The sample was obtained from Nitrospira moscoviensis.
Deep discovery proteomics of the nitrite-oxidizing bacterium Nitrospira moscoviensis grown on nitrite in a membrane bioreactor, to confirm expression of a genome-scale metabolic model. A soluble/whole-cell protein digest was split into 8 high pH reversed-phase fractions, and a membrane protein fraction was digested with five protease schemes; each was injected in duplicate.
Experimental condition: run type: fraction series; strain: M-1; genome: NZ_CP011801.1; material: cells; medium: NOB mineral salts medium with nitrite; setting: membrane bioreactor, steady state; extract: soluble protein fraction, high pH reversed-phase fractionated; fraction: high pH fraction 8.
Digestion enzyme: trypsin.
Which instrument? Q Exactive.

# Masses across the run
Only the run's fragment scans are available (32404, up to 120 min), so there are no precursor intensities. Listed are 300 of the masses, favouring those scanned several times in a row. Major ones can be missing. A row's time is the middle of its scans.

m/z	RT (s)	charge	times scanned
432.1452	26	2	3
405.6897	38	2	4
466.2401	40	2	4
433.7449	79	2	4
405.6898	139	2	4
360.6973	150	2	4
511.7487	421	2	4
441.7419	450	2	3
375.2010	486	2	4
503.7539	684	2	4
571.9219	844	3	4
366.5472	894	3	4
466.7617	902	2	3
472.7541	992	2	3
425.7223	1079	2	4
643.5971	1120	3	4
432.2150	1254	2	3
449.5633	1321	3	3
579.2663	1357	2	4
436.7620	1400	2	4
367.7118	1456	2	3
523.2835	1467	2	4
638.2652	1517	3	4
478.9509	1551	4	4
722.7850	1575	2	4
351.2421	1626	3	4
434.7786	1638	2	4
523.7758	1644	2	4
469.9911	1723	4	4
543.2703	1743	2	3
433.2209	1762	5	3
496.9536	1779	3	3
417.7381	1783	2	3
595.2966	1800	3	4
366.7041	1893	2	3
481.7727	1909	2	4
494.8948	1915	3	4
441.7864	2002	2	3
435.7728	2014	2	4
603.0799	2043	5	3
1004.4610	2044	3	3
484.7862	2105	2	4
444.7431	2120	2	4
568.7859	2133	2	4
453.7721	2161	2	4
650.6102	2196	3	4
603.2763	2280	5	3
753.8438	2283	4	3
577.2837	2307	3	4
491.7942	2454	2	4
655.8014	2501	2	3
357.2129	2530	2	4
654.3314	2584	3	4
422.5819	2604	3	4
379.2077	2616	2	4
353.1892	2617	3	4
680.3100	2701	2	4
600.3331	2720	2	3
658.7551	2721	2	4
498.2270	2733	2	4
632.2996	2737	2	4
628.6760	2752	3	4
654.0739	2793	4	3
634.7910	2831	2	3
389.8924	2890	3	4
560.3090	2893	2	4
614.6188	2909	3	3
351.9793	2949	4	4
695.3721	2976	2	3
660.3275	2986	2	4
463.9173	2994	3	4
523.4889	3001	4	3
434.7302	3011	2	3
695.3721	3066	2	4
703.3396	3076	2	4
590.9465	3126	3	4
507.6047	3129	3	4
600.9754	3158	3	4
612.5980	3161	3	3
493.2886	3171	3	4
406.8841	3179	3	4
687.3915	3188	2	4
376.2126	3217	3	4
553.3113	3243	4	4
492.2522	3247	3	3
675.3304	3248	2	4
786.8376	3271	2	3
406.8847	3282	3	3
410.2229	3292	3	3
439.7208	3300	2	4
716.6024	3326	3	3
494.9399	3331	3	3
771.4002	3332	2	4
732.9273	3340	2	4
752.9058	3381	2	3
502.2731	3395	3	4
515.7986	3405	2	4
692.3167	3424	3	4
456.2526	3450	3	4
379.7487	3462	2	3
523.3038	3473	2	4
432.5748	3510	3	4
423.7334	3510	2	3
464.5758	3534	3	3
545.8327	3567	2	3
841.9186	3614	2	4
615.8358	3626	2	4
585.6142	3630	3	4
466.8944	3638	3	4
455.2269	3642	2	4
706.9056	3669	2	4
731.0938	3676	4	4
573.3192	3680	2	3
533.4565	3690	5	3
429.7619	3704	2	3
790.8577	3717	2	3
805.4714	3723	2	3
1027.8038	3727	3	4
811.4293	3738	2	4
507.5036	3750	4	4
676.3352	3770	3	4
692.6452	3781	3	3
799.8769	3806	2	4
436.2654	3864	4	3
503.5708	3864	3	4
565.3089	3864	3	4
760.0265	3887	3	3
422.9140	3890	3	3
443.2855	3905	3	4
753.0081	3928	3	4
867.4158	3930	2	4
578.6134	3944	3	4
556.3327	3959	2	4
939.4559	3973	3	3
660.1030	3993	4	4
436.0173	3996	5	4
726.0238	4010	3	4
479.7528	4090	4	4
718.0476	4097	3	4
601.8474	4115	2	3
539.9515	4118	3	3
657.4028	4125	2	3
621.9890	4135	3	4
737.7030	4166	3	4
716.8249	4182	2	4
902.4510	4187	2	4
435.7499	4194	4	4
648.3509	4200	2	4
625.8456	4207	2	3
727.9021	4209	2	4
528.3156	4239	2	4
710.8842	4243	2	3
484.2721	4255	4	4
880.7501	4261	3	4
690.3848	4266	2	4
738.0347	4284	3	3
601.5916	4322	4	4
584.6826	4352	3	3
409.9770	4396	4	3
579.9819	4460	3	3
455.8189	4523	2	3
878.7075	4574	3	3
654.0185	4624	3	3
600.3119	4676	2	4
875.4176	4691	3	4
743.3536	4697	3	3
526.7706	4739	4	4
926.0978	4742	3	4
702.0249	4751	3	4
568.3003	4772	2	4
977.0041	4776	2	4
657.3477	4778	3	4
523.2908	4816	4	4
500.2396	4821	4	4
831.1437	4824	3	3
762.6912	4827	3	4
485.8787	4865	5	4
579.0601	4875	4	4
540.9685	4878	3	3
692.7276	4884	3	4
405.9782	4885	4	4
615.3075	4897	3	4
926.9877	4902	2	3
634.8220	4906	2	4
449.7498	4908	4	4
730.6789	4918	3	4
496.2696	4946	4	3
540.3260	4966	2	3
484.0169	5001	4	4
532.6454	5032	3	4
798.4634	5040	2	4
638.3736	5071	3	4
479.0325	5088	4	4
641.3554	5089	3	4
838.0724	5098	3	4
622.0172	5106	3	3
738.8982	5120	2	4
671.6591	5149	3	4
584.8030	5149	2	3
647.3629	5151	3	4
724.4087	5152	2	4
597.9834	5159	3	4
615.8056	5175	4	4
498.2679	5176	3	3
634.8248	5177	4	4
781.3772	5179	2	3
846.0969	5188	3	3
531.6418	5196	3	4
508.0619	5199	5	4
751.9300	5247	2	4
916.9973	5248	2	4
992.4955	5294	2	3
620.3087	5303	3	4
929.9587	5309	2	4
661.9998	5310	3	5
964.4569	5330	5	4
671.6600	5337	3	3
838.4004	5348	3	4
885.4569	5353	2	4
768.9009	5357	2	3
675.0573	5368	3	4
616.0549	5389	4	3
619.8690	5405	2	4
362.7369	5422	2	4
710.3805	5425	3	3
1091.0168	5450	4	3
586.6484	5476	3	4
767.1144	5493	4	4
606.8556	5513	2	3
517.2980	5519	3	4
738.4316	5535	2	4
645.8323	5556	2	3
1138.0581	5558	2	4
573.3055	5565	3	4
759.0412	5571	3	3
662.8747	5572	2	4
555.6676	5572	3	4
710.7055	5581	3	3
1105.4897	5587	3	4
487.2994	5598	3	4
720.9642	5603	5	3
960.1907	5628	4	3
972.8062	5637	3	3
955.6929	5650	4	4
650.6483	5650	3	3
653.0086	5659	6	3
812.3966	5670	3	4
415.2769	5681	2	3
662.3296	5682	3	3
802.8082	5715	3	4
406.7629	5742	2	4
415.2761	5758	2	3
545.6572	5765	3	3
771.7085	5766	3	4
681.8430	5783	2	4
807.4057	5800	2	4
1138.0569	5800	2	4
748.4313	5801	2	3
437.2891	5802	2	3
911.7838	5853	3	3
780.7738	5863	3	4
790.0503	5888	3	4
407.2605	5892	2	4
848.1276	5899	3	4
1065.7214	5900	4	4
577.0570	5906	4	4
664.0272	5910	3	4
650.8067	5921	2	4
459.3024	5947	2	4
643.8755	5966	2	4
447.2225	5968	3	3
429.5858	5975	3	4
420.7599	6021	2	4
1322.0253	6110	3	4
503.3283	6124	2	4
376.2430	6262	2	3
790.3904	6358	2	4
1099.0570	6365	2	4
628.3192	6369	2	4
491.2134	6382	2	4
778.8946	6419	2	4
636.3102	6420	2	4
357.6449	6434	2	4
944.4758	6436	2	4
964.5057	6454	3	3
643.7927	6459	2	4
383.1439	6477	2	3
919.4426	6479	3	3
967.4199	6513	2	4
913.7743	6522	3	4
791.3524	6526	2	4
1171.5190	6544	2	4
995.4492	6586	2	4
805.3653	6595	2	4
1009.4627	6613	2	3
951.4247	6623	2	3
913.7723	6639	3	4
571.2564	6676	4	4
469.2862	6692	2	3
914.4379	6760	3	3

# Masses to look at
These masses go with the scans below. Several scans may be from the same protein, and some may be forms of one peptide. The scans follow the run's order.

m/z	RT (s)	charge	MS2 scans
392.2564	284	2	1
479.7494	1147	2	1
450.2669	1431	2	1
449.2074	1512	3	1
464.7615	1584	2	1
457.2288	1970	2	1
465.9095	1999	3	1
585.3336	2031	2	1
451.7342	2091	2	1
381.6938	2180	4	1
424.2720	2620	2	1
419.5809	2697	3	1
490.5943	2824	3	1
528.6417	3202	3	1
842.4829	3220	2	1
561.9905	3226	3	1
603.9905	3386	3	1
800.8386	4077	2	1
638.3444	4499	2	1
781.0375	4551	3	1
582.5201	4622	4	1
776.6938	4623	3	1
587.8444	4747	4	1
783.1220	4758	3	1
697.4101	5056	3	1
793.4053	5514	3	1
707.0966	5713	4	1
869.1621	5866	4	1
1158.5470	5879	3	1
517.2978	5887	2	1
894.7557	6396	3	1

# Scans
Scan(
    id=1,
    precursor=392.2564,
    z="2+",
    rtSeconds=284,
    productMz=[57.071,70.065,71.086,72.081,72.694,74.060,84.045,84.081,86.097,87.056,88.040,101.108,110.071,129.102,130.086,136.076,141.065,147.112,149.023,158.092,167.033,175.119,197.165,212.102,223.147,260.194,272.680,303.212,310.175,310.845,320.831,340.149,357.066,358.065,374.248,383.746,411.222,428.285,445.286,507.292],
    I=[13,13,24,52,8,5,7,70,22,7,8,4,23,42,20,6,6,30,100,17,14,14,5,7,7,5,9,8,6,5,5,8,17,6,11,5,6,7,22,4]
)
Candidate: KLNPAIK, 98%
Matched peaks: 70.065 -> Imm-P | 84.081 -> Imm-K-NH3 | 86.097 -> Imm-L/I | 87.056 -> Imm-N | 101.108 -> a1 | 129.102 -> y1-H2O | 130.086 -> y1-NH3 | 147.112 -> y1 | 260.194 -> y2 | 383.746 -> precursor-NH3(2+) | 428.285 -> y4 | 507.292 -> b5-NH3

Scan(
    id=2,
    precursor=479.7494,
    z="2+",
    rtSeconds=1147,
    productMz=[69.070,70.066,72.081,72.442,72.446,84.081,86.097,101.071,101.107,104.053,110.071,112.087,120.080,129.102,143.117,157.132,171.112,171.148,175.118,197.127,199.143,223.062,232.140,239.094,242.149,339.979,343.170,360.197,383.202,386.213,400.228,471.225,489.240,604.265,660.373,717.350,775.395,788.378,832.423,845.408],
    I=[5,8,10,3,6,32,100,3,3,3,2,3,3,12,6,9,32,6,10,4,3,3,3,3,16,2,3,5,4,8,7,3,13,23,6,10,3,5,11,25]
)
Candidate: IGAIDEQGR, 99%
Matched peaks: 86.097 -> Imm-L/I | 101.071 -> Imm-Q | 112.087 -> Imm-R-NH3 | 143.117 -> a2 | 171.112 -> b2 | 175.118 -> y1 | 232.140 -> y2 | 242.149 -> b3 | 343.170 -> y3-NH3 | 360.197 -> y3 | 471.225 -> y4-H2O | 489.240 -> y4 | 604.265 -> y5 | 717.350 -> y6 | 845.408 -> y8

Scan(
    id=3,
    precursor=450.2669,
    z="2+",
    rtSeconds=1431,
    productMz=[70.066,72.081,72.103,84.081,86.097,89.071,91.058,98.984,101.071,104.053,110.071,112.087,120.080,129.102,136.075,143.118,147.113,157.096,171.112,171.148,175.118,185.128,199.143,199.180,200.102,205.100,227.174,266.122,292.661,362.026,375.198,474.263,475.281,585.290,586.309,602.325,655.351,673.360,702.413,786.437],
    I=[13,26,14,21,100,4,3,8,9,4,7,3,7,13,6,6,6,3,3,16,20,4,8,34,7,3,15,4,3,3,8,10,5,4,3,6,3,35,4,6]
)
Candidate: ILAQVAER, 99%
Matched peaks: 72.081 -> Imm-V | 86.097 -> Imm-L/I | 101.071 -> Imm-Q | 112.087 -> Imm-R-NH3 | 143.118 -> internal VA-CO | 171.112 -> internal VA | 175.118 -> y1 | 185.128 -> internal LA | 199.180 -> a2 | 200.102 -> internal AQ | 227.174 -> b2 | 292.661 -> y5-H2O(2+) | 375.198 -> y3 | 474.263 -> y4 | 585.290 -> y5-NH3 | 602.325 -> y5 | 655.351 -> y6-H2O | 673.360 -> y6 | 786.437 -> y7

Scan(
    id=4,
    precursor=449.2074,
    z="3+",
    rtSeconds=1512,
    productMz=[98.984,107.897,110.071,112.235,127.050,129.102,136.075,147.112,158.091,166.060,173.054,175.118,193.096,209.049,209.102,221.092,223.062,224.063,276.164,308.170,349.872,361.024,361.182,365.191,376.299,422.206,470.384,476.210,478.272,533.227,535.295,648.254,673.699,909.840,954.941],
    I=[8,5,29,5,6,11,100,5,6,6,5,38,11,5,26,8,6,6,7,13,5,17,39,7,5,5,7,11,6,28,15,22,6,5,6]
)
Candidate: AHVGIGYDGDADR, 99%
Matched peaks: 110.071 -> Imm-H | 136.075 -> Imm-Y | 158.091 -> y1-NH3 | 173.054 -> internal DG | 175.118 -> y1 | 193.096 -> internal GY-CO | 209.102 -> b2 | 221.092 -> internal GY | 308.170 -> b3 | 361.182 -> y3 | 365.191 -> b4 | 476.210 -> y4 | 478.272 -> b5 | 533.227 -> y5 | 535.295 -> b6 | 648.254 -> y6

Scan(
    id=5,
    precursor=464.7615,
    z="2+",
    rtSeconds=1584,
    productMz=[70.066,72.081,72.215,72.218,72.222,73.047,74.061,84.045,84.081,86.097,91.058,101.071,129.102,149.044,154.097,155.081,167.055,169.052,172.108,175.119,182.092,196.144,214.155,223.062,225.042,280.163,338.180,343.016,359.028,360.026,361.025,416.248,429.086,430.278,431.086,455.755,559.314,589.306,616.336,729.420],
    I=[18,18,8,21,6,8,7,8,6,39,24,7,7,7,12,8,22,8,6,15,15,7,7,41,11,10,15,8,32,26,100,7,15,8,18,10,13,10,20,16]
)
Candidate: QALGPSSLR, 99%
Matched peaks: 70.066 -> Imm-P | 84.045 -> Imm-Q-NH3 | 86.097 -> Imm-L/I | 101.071 -> a1 | 172.108 -> a2 | 175.119 -> y1 | 182.092 -> b2-H2O | 280.163 -> y5(2+) | 455.755 -> precursor-H2O(2+) | 559.314 -> y5 | 616.336 -> y6 | 729.420 -> y7

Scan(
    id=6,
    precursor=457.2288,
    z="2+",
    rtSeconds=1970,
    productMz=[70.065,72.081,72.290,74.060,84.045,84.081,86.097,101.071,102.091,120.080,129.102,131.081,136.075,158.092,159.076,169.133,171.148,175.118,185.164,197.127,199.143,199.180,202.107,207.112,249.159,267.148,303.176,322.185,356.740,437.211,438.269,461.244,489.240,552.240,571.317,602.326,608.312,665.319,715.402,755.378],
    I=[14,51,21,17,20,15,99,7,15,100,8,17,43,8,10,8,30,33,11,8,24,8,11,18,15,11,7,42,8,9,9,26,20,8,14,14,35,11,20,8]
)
Candidate: ASFFNTAR, 99%
Matched peaks: 74.060 -> Imm-T | 120.080 -> Imm-F | 131.081 -> a2 | 158.092 -> y1-NH3 | 159.076 -> b2 | 175.118 -> y1 | 461.244 -> y4 | 608.312 -> y5 | 755.378 -> y6

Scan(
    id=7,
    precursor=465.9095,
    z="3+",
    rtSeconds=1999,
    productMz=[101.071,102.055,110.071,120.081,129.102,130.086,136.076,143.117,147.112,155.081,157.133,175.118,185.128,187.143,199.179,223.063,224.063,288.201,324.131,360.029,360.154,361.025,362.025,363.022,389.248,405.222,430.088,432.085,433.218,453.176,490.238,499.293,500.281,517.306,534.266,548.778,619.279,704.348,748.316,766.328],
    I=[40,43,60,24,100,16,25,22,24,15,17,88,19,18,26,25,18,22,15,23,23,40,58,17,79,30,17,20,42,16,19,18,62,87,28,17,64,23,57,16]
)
Candidate: EAIHGEEIQTLR, 90%
Matched peaks: 101.071 -> Imm-Q | 102.055 -> a1 | 110.071 -> Imm-H | 157.133 -> internal AI-CO | 175.118 -> y1 | 185.128 -> internal AI | 288.201 -> y2 | 324.131 -> internal HGE | 389.248 -> y3 | 433.218 -> b4-H2O | 490.238 -> b5-H2O | 499.293 -> y4-H2O | 500.281 -> y4-NH3 | 517.306 -> y4 | 619.279 -> b6-H2O | 748.316 -> b7-H2O | 766.328 -> b7

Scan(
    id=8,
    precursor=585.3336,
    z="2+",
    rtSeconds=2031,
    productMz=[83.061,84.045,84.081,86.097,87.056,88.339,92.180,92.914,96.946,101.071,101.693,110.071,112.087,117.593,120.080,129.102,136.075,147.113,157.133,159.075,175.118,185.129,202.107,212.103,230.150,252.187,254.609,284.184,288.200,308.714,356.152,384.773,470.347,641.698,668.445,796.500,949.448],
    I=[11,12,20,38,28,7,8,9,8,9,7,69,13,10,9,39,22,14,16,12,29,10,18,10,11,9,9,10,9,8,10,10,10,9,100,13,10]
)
Candidate: ASNTQPALVLR, 99%
Matched peaks: 84.045 -> Imm-Q-NH3 | 86.097 -> Imm-L/I | 87.056 -> Imm-N | 101.071 -> Imm-Q | 112.087 -> Imm-R-NH3 | 159.075 -> b2 | 175.118 -> y1 | 288.200 -> y2 | 356.152 -> b4-H2O | 668.445 -> y6 | 796.500 -> y7

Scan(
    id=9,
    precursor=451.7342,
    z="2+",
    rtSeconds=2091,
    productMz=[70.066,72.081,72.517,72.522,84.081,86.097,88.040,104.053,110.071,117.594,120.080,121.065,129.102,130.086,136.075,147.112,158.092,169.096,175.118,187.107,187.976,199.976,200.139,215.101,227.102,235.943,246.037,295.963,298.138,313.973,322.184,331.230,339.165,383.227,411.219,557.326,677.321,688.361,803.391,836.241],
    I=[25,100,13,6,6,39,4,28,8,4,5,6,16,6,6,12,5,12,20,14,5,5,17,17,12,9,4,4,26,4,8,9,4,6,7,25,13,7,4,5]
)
Candidate: VDMPEAIK, 99%
Matched peaks: 70.066 -> Imm-P | 72.081 -> Imm-V | 84.081 -> Imm-K-NH3 | 86.097 -> Imm-L/I | 88.040 -> Imm-D | 104.053 -> Imm-M | 129.102 -> y1-H2O | 130.086 -> y1-NH3 | 147.112 -> y1 | 187.107 -> a2 | 215.101 -> b2 | 227.102 -> internal PE | 298.138 -> internal PEA | 331.230 -> y3 | 411.219 -> internal PEAI | 557.326 -> y5 | 688.361 -> y6 | 803.391 -> y7

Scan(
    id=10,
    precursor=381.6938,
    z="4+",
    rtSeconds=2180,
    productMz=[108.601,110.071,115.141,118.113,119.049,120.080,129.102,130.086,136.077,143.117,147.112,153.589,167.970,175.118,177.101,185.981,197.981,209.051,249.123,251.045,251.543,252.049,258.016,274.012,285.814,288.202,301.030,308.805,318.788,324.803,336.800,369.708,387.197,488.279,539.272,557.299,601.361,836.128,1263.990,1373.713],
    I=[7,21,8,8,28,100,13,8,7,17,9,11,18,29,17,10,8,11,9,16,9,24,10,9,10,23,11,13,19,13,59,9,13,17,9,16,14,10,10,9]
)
Candidate: FEAVSDHHLAEIR, 90%
Matched peaks: 110.071 -> Imm-H | 120.080 -> Imm-F | 175.118 -> y1 | 249.123 -> a2 | 288.202 -> y2 | 488.279 -> y4 | 539.272 -> y9(2+) | 601.361 -> y5

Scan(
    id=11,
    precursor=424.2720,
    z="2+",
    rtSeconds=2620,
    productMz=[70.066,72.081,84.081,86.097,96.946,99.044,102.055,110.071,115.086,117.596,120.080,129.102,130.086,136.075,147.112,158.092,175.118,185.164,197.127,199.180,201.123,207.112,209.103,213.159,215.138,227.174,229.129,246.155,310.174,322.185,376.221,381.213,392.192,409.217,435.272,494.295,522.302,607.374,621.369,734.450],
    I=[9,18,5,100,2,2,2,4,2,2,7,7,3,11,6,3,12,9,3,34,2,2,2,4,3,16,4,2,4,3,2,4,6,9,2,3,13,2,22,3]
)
Candidate: LLVIYAR, 95%
Matched peaks: 72.081 -> Imm-V | 86.097 -> Imm-L/I | 136.075 -> Imm-Y | 158.092 -> y1-NH3 | 175.118 -> y1 | 185.164 -> internal LV-CO | 199.180 -> a2 | 213.159 -> internal LV | 227.174 -> b2 | 229.129 -> y2-NH3 | 246.155 -> y2 | 376.221 -> internal VIY | 392.192 -> y3-NH3 | 409.217 -> y3 | 522.302 -> y4 | 621.369 -> y5 | 734.450 -> y6

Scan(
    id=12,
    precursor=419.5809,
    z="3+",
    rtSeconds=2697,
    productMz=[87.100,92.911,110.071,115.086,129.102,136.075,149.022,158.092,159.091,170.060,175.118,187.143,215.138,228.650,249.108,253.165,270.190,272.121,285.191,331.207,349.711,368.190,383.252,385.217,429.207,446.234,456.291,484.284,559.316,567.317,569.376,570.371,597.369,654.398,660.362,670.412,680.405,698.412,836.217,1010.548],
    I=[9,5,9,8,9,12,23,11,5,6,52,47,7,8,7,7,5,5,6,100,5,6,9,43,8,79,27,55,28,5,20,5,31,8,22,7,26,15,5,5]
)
Candidate: LRDVITIDGVR, 99%
Matched peaks: 158.092 -> y1-NH3 | 175.118 -> y1 | 187.143 -> internal IT-CO | 215.138 -> internal IT | 253.165 -> b2-NH3 | 270.190 -> b2 | 272.121 -> internal DGV | 331.207 -> y3 | 349.711 -> b6(2+) | 368.190 -> b3-NH3 | 385.217 -> b3 | 429.207 -> y4-NH3 | 446.234 -> y4 | 456.291 -> a4 | 484.284 -> b4 | 559.316 -> y5 | 569.376 -> a5 | 597.369 -> b5 | 660.362 -> y6 | 680.405 -> b6-H2O | 698.412 -> b6

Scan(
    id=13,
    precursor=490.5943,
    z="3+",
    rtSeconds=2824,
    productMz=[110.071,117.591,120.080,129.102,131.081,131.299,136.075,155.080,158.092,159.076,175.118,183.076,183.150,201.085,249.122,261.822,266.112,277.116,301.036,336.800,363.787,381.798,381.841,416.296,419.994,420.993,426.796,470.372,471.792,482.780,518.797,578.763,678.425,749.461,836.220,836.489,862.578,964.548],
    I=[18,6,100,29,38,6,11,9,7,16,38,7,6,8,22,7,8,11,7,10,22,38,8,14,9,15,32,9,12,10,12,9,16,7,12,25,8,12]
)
Candidate: SAFEAGASAYVLKR, 99%
Matched peaks: 120.080 -> Imm-F | 131.081 -> a2 | 136.075 -> Imm-Y | 158.092 -> y1-NH3 | 159.076 -> b2 | 175.118 -> y1 | 183.076 -> internal EA-H2O | 201.085 -> internal EA | 249.122 -> internal FE-CO | 277.116 -> internal FE | 416.296 -> y3 | 482.780 -> y9(2+) | 678.425 -> y5 | 749.461 -> y6 | 836.489 -> y7 | 964.548 -> y9

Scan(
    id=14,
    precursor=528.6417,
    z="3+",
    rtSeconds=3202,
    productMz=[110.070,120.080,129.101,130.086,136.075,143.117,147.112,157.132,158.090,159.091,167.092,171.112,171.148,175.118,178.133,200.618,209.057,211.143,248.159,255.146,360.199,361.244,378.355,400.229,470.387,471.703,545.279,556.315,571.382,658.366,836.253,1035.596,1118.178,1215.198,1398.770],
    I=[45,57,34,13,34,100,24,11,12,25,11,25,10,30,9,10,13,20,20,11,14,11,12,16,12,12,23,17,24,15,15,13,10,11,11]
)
Candidate: AVIAGHSYITPLITK, 90%
Matched peaks: 110.070 -> Imm-H | 129.101 -> y1-H2O | 130.086 -> y1-NH3 | 136.075 -> Imm-Y | 143.117 -> a2 | 147.112 -> y1 | 171.112 -> b2 | 211.143 -> internal PL | 248.159 -> y2 | 361.244 -> y3 | 571.382 -> y5 | 1035.596 -> y9

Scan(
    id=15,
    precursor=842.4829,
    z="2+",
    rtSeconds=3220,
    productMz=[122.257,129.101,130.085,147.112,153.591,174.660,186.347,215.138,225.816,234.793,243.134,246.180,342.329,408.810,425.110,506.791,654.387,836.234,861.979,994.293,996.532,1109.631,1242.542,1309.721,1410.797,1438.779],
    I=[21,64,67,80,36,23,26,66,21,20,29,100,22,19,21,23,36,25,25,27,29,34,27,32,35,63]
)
Candidate: EILAARPGSTIISEVK, 90%
Matched peaks: 129.101 -> y1-H2O | 130.085 -> y1-NH3 | 147.112 -> y1 | 215.138 -> a2 | 243.134 -> b2 | 246.180 -> y2 | 506.791 -> y10-H2O(2+) | 654.387 -> b6 | 996.532 -> b10 | 1109.631 -> b11 | 1309.721 -> b13 | 1438.779 -> b14

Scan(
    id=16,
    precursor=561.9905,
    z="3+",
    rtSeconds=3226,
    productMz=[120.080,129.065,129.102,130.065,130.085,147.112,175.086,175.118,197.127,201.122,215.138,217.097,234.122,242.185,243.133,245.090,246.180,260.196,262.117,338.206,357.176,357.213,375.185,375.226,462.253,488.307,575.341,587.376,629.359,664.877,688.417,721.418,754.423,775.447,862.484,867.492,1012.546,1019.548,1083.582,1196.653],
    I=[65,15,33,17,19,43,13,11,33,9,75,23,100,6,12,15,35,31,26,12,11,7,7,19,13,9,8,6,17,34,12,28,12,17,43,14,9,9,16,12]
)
Same neutral mass as scan 15, in a different charge state and at about the same time. Shared peaks include scan 15's b2, y1 and y2.
Candidate: EILAARPGSTIISEVK, 99%
Matched peaks: 129.102 -> y1-H2O | 130.085 -> y1-NH3 | 147.112 -> y1 | 215.138 -> a2 | 243.133 -> b2 | 246.180 -> y2 | 338.206 -> b3-H2O | 357.213 -> y3-H2O | 375.226 -> y3 | 462.253 -> y4 | 575.341 -> y5 | 629.359 -> y12(2+) | 664.877 -> y13(2+) | 688.417 -> y6 | 721.418 -> y14(2+)

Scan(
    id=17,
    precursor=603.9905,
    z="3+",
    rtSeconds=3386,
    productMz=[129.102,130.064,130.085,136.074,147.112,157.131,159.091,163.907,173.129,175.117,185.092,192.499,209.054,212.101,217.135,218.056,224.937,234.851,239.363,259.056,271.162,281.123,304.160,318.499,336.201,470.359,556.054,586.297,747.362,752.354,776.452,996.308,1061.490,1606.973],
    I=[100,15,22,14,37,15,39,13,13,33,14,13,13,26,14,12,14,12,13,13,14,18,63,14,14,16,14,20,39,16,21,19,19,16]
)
Candidate: KLGISIHWQGTGIDER, 90%
Matched peaks: 159.091 -> Imm-W | 175.117 -> y1 | 304.160 -> y2 | 747.362 -> y7 | 1061.490 -> y9

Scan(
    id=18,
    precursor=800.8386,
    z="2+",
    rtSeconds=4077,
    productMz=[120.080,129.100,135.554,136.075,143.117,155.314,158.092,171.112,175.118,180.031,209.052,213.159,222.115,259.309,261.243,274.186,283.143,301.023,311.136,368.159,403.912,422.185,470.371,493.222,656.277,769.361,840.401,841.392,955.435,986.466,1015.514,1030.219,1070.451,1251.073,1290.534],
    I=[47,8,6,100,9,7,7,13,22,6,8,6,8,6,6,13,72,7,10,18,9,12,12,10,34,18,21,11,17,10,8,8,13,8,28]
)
Candidate: YFGYDDAIYASC(cam)R, 99%
Matched peaks: 120.080 -> Imm-F | 136.075 -> Imm-Y | 158.092 -> y1-NH3 | 175.118 -> y1 | 283.143 -> a2 | 311.136 -> b2 | 368.159 -> b3 | 422.185 -> y3 | 493.222 -> y4 | 656.277 -> y5 | 769.361 -> y6 | 840.401 -> y7 | 955.435 -> y8 | 1070.451 -> y9 | 1290.534 -> y11

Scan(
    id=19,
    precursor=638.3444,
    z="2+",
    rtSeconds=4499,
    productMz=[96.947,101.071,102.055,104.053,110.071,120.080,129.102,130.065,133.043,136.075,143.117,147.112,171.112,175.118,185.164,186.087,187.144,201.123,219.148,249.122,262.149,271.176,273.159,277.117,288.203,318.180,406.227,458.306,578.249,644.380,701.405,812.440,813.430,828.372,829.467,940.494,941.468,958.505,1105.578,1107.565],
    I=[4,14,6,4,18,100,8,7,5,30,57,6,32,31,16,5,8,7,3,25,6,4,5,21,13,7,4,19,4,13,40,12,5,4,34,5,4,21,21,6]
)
Candidate: AVFEQGWGLIR, 99%
Matched peaks: 101.071 -> Imm-Q | 102.055 -> Imm-E | 120.080 -> Imm-F | 143.117 -> a2 | 171.112 -> b2 | 175.118 -> y1 | 186.087 -> internal QG | 249.122 -> internal FE-CO | 271.176 -> y2-NH3 | 277.117 -> internal FE | 288.203 -> y2 | 318.180 -> b3 | 458.306 -> y4 | 644.380 -> y5 | 701.405 -> y6 | 812.440 -> y7-NH3 | 829.467 -> y7 | 940.494 -> y8-H2O | 958.505 -> y8 | 1105.578 -> y9

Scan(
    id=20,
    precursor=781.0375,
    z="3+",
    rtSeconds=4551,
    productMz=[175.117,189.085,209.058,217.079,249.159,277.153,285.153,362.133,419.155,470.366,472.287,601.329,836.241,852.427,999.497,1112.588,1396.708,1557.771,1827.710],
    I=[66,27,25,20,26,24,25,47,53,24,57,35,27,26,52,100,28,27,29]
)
Candidate: ESYGIYAC(cam)NGILFNHESPLR picked at isotope +1, 85%
Matched peaks: 175.117 -> y1 | 189.085 -> a2 | 217.079 -> b2 | 249.159 -> internal IY-CO | 277.153 -> internal IY | 285.153 -> internal NGI | 362.133 -> b3-H2O | 419.155 -> b4-H2O | 472.287 -> y4 | 601.329 -> y5 | 852.427 -> y7 | 999.497 -> y8 | 1112.588 -> y9 | 1396.708 -> y12

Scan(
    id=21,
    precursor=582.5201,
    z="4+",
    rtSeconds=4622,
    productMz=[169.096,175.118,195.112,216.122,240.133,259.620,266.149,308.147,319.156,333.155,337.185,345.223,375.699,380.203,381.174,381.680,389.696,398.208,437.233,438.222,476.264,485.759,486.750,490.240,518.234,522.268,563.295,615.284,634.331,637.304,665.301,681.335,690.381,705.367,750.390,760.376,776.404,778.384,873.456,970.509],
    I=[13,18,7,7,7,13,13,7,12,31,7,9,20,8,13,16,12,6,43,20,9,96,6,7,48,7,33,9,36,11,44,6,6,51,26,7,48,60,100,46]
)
Candidate: MKEEAAVLAGEMSGHMFFADR, 60%
Matched peaks: 175.118 -> y1 | 259.620 -> b4(2+) | 319.156 -> y5-H2O(2+) | 490.240 -> y4-H2O | 518.234 -> b4 | 637.304 -> y5-H2O | 665.301 -> b13-H2O(2+)

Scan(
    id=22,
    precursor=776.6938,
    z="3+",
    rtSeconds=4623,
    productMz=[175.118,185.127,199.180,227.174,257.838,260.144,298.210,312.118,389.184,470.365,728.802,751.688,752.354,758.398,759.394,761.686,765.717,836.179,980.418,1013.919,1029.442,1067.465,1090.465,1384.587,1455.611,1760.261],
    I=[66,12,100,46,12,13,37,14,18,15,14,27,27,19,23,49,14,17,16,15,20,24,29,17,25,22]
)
Candidate: MKEEAAVLAGEMSGHMFFADR picked at isotope +1, 90%
Matched peaks: 175.118 -> y1 | 260.144 -> b2 | 389.184 -> b3 | 1067.465 -> y9 | 1384.587 -> y12 | 1455.611 -> y13

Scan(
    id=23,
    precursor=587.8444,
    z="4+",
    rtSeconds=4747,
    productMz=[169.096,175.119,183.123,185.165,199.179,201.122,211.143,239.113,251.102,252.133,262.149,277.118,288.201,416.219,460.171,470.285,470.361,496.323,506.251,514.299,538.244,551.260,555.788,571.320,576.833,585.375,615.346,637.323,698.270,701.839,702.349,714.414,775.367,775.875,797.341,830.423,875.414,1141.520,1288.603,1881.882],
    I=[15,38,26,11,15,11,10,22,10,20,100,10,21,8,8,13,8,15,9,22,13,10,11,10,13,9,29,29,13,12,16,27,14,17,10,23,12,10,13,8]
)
Candidate: EKKPLSALVADLPATVVTPEIR picked at isotope +1, 90%
Matched peaks: 175.119 -> y1 | 288.201 -> y2 | 514.299 -> y4 | 576.833 -> b11(2+) | 615.346 -> y5 | 714.414 -> y6

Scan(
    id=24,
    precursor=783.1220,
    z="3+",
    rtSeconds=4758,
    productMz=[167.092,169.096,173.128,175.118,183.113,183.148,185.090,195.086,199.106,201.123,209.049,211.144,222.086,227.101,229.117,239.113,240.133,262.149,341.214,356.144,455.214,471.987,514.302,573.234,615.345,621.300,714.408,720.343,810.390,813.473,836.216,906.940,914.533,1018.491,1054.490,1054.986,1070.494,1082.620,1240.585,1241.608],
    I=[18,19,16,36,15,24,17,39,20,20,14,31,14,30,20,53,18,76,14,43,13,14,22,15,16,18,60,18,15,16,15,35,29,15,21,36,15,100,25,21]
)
Candidate: EKKPLSALVADLPATVVTPEIR, 90%
Matched peaks: 175.118 -> y1 | 240.133 -> b2-H2O | 514.302 -> y4 | 615.345 -> y5 | 714.408 -> y6 | 813.473 -> y7 | 914.533 -> y8 | 1082.620 -> y10

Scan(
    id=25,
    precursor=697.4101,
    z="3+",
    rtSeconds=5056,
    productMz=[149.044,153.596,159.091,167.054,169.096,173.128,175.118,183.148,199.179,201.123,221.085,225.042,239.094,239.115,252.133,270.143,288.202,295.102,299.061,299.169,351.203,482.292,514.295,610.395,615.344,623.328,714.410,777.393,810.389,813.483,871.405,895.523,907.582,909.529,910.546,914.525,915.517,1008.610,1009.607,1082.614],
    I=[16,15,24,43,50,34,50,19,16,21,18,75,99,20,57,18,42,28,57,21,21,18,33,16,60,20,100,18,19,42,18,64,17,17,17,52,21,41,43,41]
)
Compared with scan 24, this peptide measures about 257.14 Da lighter. The peaks in common include scan 24's y1, y4, y5, y6, y7, y8 and y10.
Candidate: KPLSALVADLPATVVTPEIR, 99%
Matched peaks: 169.096 -> internal PA | 173.128 -> internal LS-CO | 175.118 -> y1 | 201.123 -> internal LS | 252.133 -> internal PAT-H2O | 270.143 -> internal PAT | 288.202 -> y2 | 299.169 -> y5-H2O(2+) | 482.292 -> internal PLSAL | 514.295 -> y4 | 610.395 -> b6 | 615.344 -> y5 | 714.410 -> y6 | 813.483 -> y7 | 895.523 -> b9 | 914.525 -> y8 | 1008.610 -> b10 | 1009.607 -> b10 13C | 1082.614 -> y10

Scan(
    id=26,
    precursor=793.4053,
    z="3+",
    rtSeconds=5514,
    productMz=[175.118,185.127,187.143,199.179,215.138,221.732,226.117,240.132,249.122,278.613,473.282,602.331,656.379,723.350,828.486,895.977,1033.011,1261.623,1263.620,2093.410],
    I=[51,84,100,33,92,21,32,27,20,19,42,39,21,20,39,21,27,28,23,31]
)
Candidate: TLVWWGHHVAC(cam)AMLLEGAGLR picked at isotope +1, 90%
Matched peaks: 175.118 -> y1 | 187.143 -> a2 | 215.138 -> b2 | 473.282 -> y5 | 602.331 -> y6 | 828.486 -> y8 | 1261.623 -> y12

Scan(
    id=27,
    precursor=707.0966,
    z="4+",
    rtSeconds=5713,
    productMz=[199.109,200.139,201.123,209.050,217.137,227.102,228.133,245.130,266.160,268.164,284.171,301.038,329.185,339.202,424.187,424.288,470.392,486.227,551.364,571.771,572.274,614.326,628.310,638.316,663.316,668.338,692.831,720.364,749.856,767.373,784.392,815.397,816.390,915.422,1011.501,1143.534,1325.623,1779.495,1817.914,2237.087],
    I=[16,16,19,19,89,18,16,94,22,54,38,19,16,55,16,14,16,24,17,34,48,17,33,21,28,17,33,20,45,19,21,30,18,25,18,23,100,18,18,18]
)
Candidate: FPNHHPDPTVLENLADLMQAVSDHK, 90%
Matched peaks: 199.109 -> internal PT | 200.139 -> internal NL-CO | 201.123 -> internal TV | 217.137 -> a2 | 228.133 -> internal NL | 245.130 -> b2 | 266.160 -> y2-H2O | 284.171 -> y2 | 486.227 -> y4 | 571.771 -> b10(2+) | 572.274 -> y10(2+) | 628.310 -> b11(2+) | 638.316 -> y6-H2O | 692.831 -> b12(2+) | 749.856 -> b13(2+) | 767.373 -> y7-NH3 | 784.392 -> y7 | 915.422 -> y8 | 1011.501 -> y9-NH3 | 1143.534 -> y10

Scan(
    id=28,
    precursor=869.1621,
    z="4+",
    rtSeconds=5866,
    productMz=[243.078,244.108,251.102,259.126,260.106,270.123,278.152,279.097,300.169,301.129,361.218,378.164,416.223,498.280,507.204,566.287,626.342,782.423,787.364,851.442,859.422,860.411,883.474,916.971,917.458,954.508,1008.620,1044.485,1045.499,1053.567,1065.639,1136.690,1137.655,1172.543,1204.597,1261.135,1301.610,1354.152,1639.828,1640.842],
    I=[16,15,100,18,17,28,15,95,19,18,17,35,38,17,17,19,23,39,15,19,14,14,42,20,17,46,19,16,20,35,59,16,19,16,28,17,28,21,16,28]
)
Candidate: DYVEMQWLMLQ(deam)QEHPEDFVVATGVQHSVR picked at isotope +1, 40%; or DYVEMQWLMLQQ(deam)EHPEDFVVATGVQHSVR picked at isotope +1, 35%; or DYVEMQWLMLQQEHPEDFVVATGVQHSVR picked at isotope +2, 15%
Matched peaks, taking the likeliest candidate: 251.102 -> a2 | 260.106 -> internal MQ | 279.097 -> b2 | 300.169 -> internal WL | 361.218 -> y3 | 378.164 -> b3 | 498.280 -> y4 | 507.204 -> b4 | 626.342 -> y5 | 782.423 -> y7 | 883.474 -> y8 | 954.508 -> y9 | 1053.567 -> y10 | 1204.597 -> y21(2+) | 1261.135 -> y22(2+) | 1354.152 -> y23(2+) | 1640.842 -> y15

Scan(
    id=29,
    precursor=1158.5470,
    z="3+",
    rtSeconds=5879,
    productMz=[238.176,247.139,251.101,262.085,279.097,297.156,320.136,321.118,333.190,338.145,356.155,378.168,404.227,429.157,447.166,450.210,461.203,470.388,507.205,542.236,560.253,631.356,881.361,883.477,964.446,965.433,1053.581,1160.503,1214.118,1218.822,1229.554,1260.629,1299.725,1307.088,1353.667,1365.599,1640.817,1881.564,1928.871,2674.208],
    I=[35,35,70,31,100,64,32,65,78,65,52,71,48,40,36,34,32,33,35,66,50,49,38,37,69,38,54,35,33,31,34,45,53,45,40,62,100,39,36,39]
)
Candidate: DYVEMQWLMLQQEHPEDFVVATGVQHSVR picked at isotope +2, 85%; or DYVEMQ(deam)WLMLQQEHPEDFVVATGVQHSVR picked at isotope +1, 5%
Matched peaks, taking the likeliest candidate: 251.101 -> a2 | 279.097 -> b2 | 378.168 -> b3 | 507.205 -> b4 | 883.477 -> y8 | 1053.581 -> y10 | 1160.503 -> b18(2+) | 1260.629 -> y22(2+) | 1299.725 -> y12 | 1353.667 -> y23(2+) | 1365.599 -> b23-NH3(2+) | 1640.817 -> y15 | 1928.871 -> b15

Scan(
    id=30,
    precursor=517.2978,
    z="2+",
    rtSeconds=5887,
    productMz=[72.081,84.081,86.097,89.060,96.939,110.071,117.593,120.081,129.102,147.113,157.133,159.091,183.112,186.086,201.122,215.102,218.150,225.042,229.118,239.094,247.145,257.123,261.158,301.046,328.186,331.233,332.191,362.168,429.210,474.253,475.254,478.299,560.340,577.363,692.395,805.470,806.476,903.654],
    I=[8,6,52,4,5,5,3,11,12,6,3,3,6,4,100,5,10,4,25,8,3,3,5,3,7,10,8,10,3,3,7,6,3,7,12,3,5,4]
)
Candidate: DLLDVFLAK, 99%
Matched peaks: 72.081 -> Imm-V | 84.081 -> Imm-K-NH3 | 86.097 -> Imm-L/I | 120.081 -> Imm-F | 129.102 -> y1-H2O | 147.113 -> y1 | 201.122 -> a2 | 215.102 -> internal DV | 218.150 -> y2 | 229.118 -> b2 | 247.145 -> internal VF | 261.158 -> internal FL | 328.186 -> internal LDV | 331.233 -> y3 | 362.168 -> internal DVF | 475.254 -> internal LDVF | 478.299 -> y4 | 560.340 -> y5-NH3 | 577.363 -> y5 | 692.395 -> y6 | 805.470 -> y7

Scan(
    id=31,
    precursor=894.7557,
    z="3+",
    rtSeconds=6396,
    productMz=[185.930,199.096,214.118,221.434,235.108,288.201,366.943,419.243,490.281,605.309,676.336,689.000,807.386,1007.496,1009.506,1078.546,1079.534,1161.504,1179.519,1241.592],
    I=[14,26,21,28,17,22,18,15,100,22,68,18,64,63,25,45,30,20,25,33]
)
Candidate: GVGAFDVAASC(cam)SGFLYALSMADAMIR picked at isotope +2, 90%
Matched peaks: 214.118 -> b3 | 235.108 -> internal YA | 288.201 -> y2 | 419.243 -> y3 | 490.281 -> y4 | 605.309 -> y5 | 676.336 -> y6 | 807.386 -> y7 | 1007.496 -> y9 | 1078.546 -> y10 | 1161.504 -> b13-H2O | 1179.519 -> b13 | 1241.592 -> y11

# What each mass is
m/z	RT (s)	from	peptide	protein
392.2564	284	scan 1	KLNPAIK	Response regulator, LuxR family (A0A0K2GHK1)
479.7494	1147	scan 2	IGAIDEQGR	manB
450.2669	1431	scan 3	ILAQVAER	fabH
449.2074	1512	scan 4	AHVGIGYDGDADR	manB
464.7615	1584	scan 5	QALGPSSLR	manB
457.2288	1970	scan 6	ASFFNTAR	gmd
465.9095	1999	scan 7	EAIHGEEIQTLR	manB
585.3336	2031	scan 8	ASNTQPALVLR	manB
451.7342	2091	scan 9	VDMPEAIK	manB
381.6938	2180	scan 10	FEAVSDHHLAEIR	manB
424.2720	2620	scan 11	LLVIYAR	manB
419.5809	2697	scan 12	LRDVITIDGVR	manB
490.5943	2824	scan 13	SAFEAGASAYVLKR	Response regulator, LuxR family (A0A0K2GHK1)
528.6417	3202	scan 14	AVIAGHSYITPLITK	Response regulator, LuxR family (A0A0K2GHK1)
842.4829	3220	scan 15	EILAARPGSTIISEVK	manB
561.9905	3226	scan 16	EILAARPGSTIISEVK	manB
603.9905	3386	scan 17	KLGISIHWQGTGIDER	gmd
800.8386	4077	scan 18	YFGYDDAIYASC(cam)R	manB
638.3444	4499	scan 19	AVFEQGWGLIR	manB
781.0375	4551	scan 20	ESYGIYAC(cam)NGILFNHESPLR picked at isotope +1	gmd
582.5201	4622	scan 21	MKEEAAVLAGEMSGHMFFADR (uncertain)	manB, if the peptide is right
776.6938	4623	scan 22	MKEEAAVLAGEMSGHMFFADR picked at isotope +1	manB
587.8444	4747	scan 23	EKKPLSALVADLPATVVTPEIR picked at isotope +1	manB
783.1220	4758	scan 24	EKKPLSALVADLPATVVTPEIR	manB
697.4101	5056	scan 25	KPLSALVADLPATVVTPEIR	manB
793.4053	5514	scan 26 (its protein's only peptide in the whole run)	TLVWWGHHVAC(cam)AMLLEGAGLR picked at isotope +1	Uncharacterized protein (A0A0K2G839) (rests on one peptide)
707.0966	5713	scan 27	FPNHHPDPTVLENLADLMQAVSDHK	manB
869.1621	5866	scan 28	DYVEMQWLMLQ(deam)QEHPEDFVVATGVQHSVR picked at isotope +1 (uncertain)	gmd
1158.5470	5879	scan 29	DYVEMQWLMLQQEHPEDFVVATGVQHSVR picked at isotope +2	gmd
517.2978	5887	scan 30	DLLDVFLAK	Response regulator, LuxR family (A0A0K2GHK1)
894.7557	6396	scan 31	GVGAFDVAASC(cam)SGFLYALSMADAMIR picked at isotope +2	fabH

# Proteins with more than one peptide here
- Scans 1, 13, 14 and 30: 4 peptides of Response regulator, LuxR family (NITMOv2_4017, A0A0K2GHK1). These scans cover residues 71-77, 92-105 and 117-140 of its 214 residues.
- Scans 2, 4, 5, 7, 8, 9, 10, 11, 12, 15, 16, 18, 19, 22, 23, 24, 25 and 27: 16 peptides of Bifunctional Phosphomannomutase/phosphoglucomutase (manB, A0A0K2GFY5). These scans cover residues 114-125, 202-248, 255-277, 307-340, 348-377 and 396-450 of its 477 residues. Scan 21 may belong here too.
- Scans 3 and 31: 2 peptides of 3-oxoacyl-[acyl-carrier-protein] synthase 3 (fabH, A0A0K2G958). These scans cover residues 103-128 and 263-270 of its 330 residues.
- Scans 6, 17, 20, 28 and 29: 4 peptides of GDP-mannose 4,6-dehydratase (gmd, A0A0K2GG40). These scans cover residues 38-45, 175-194, 234-262 and 271-286 of its 363 residues.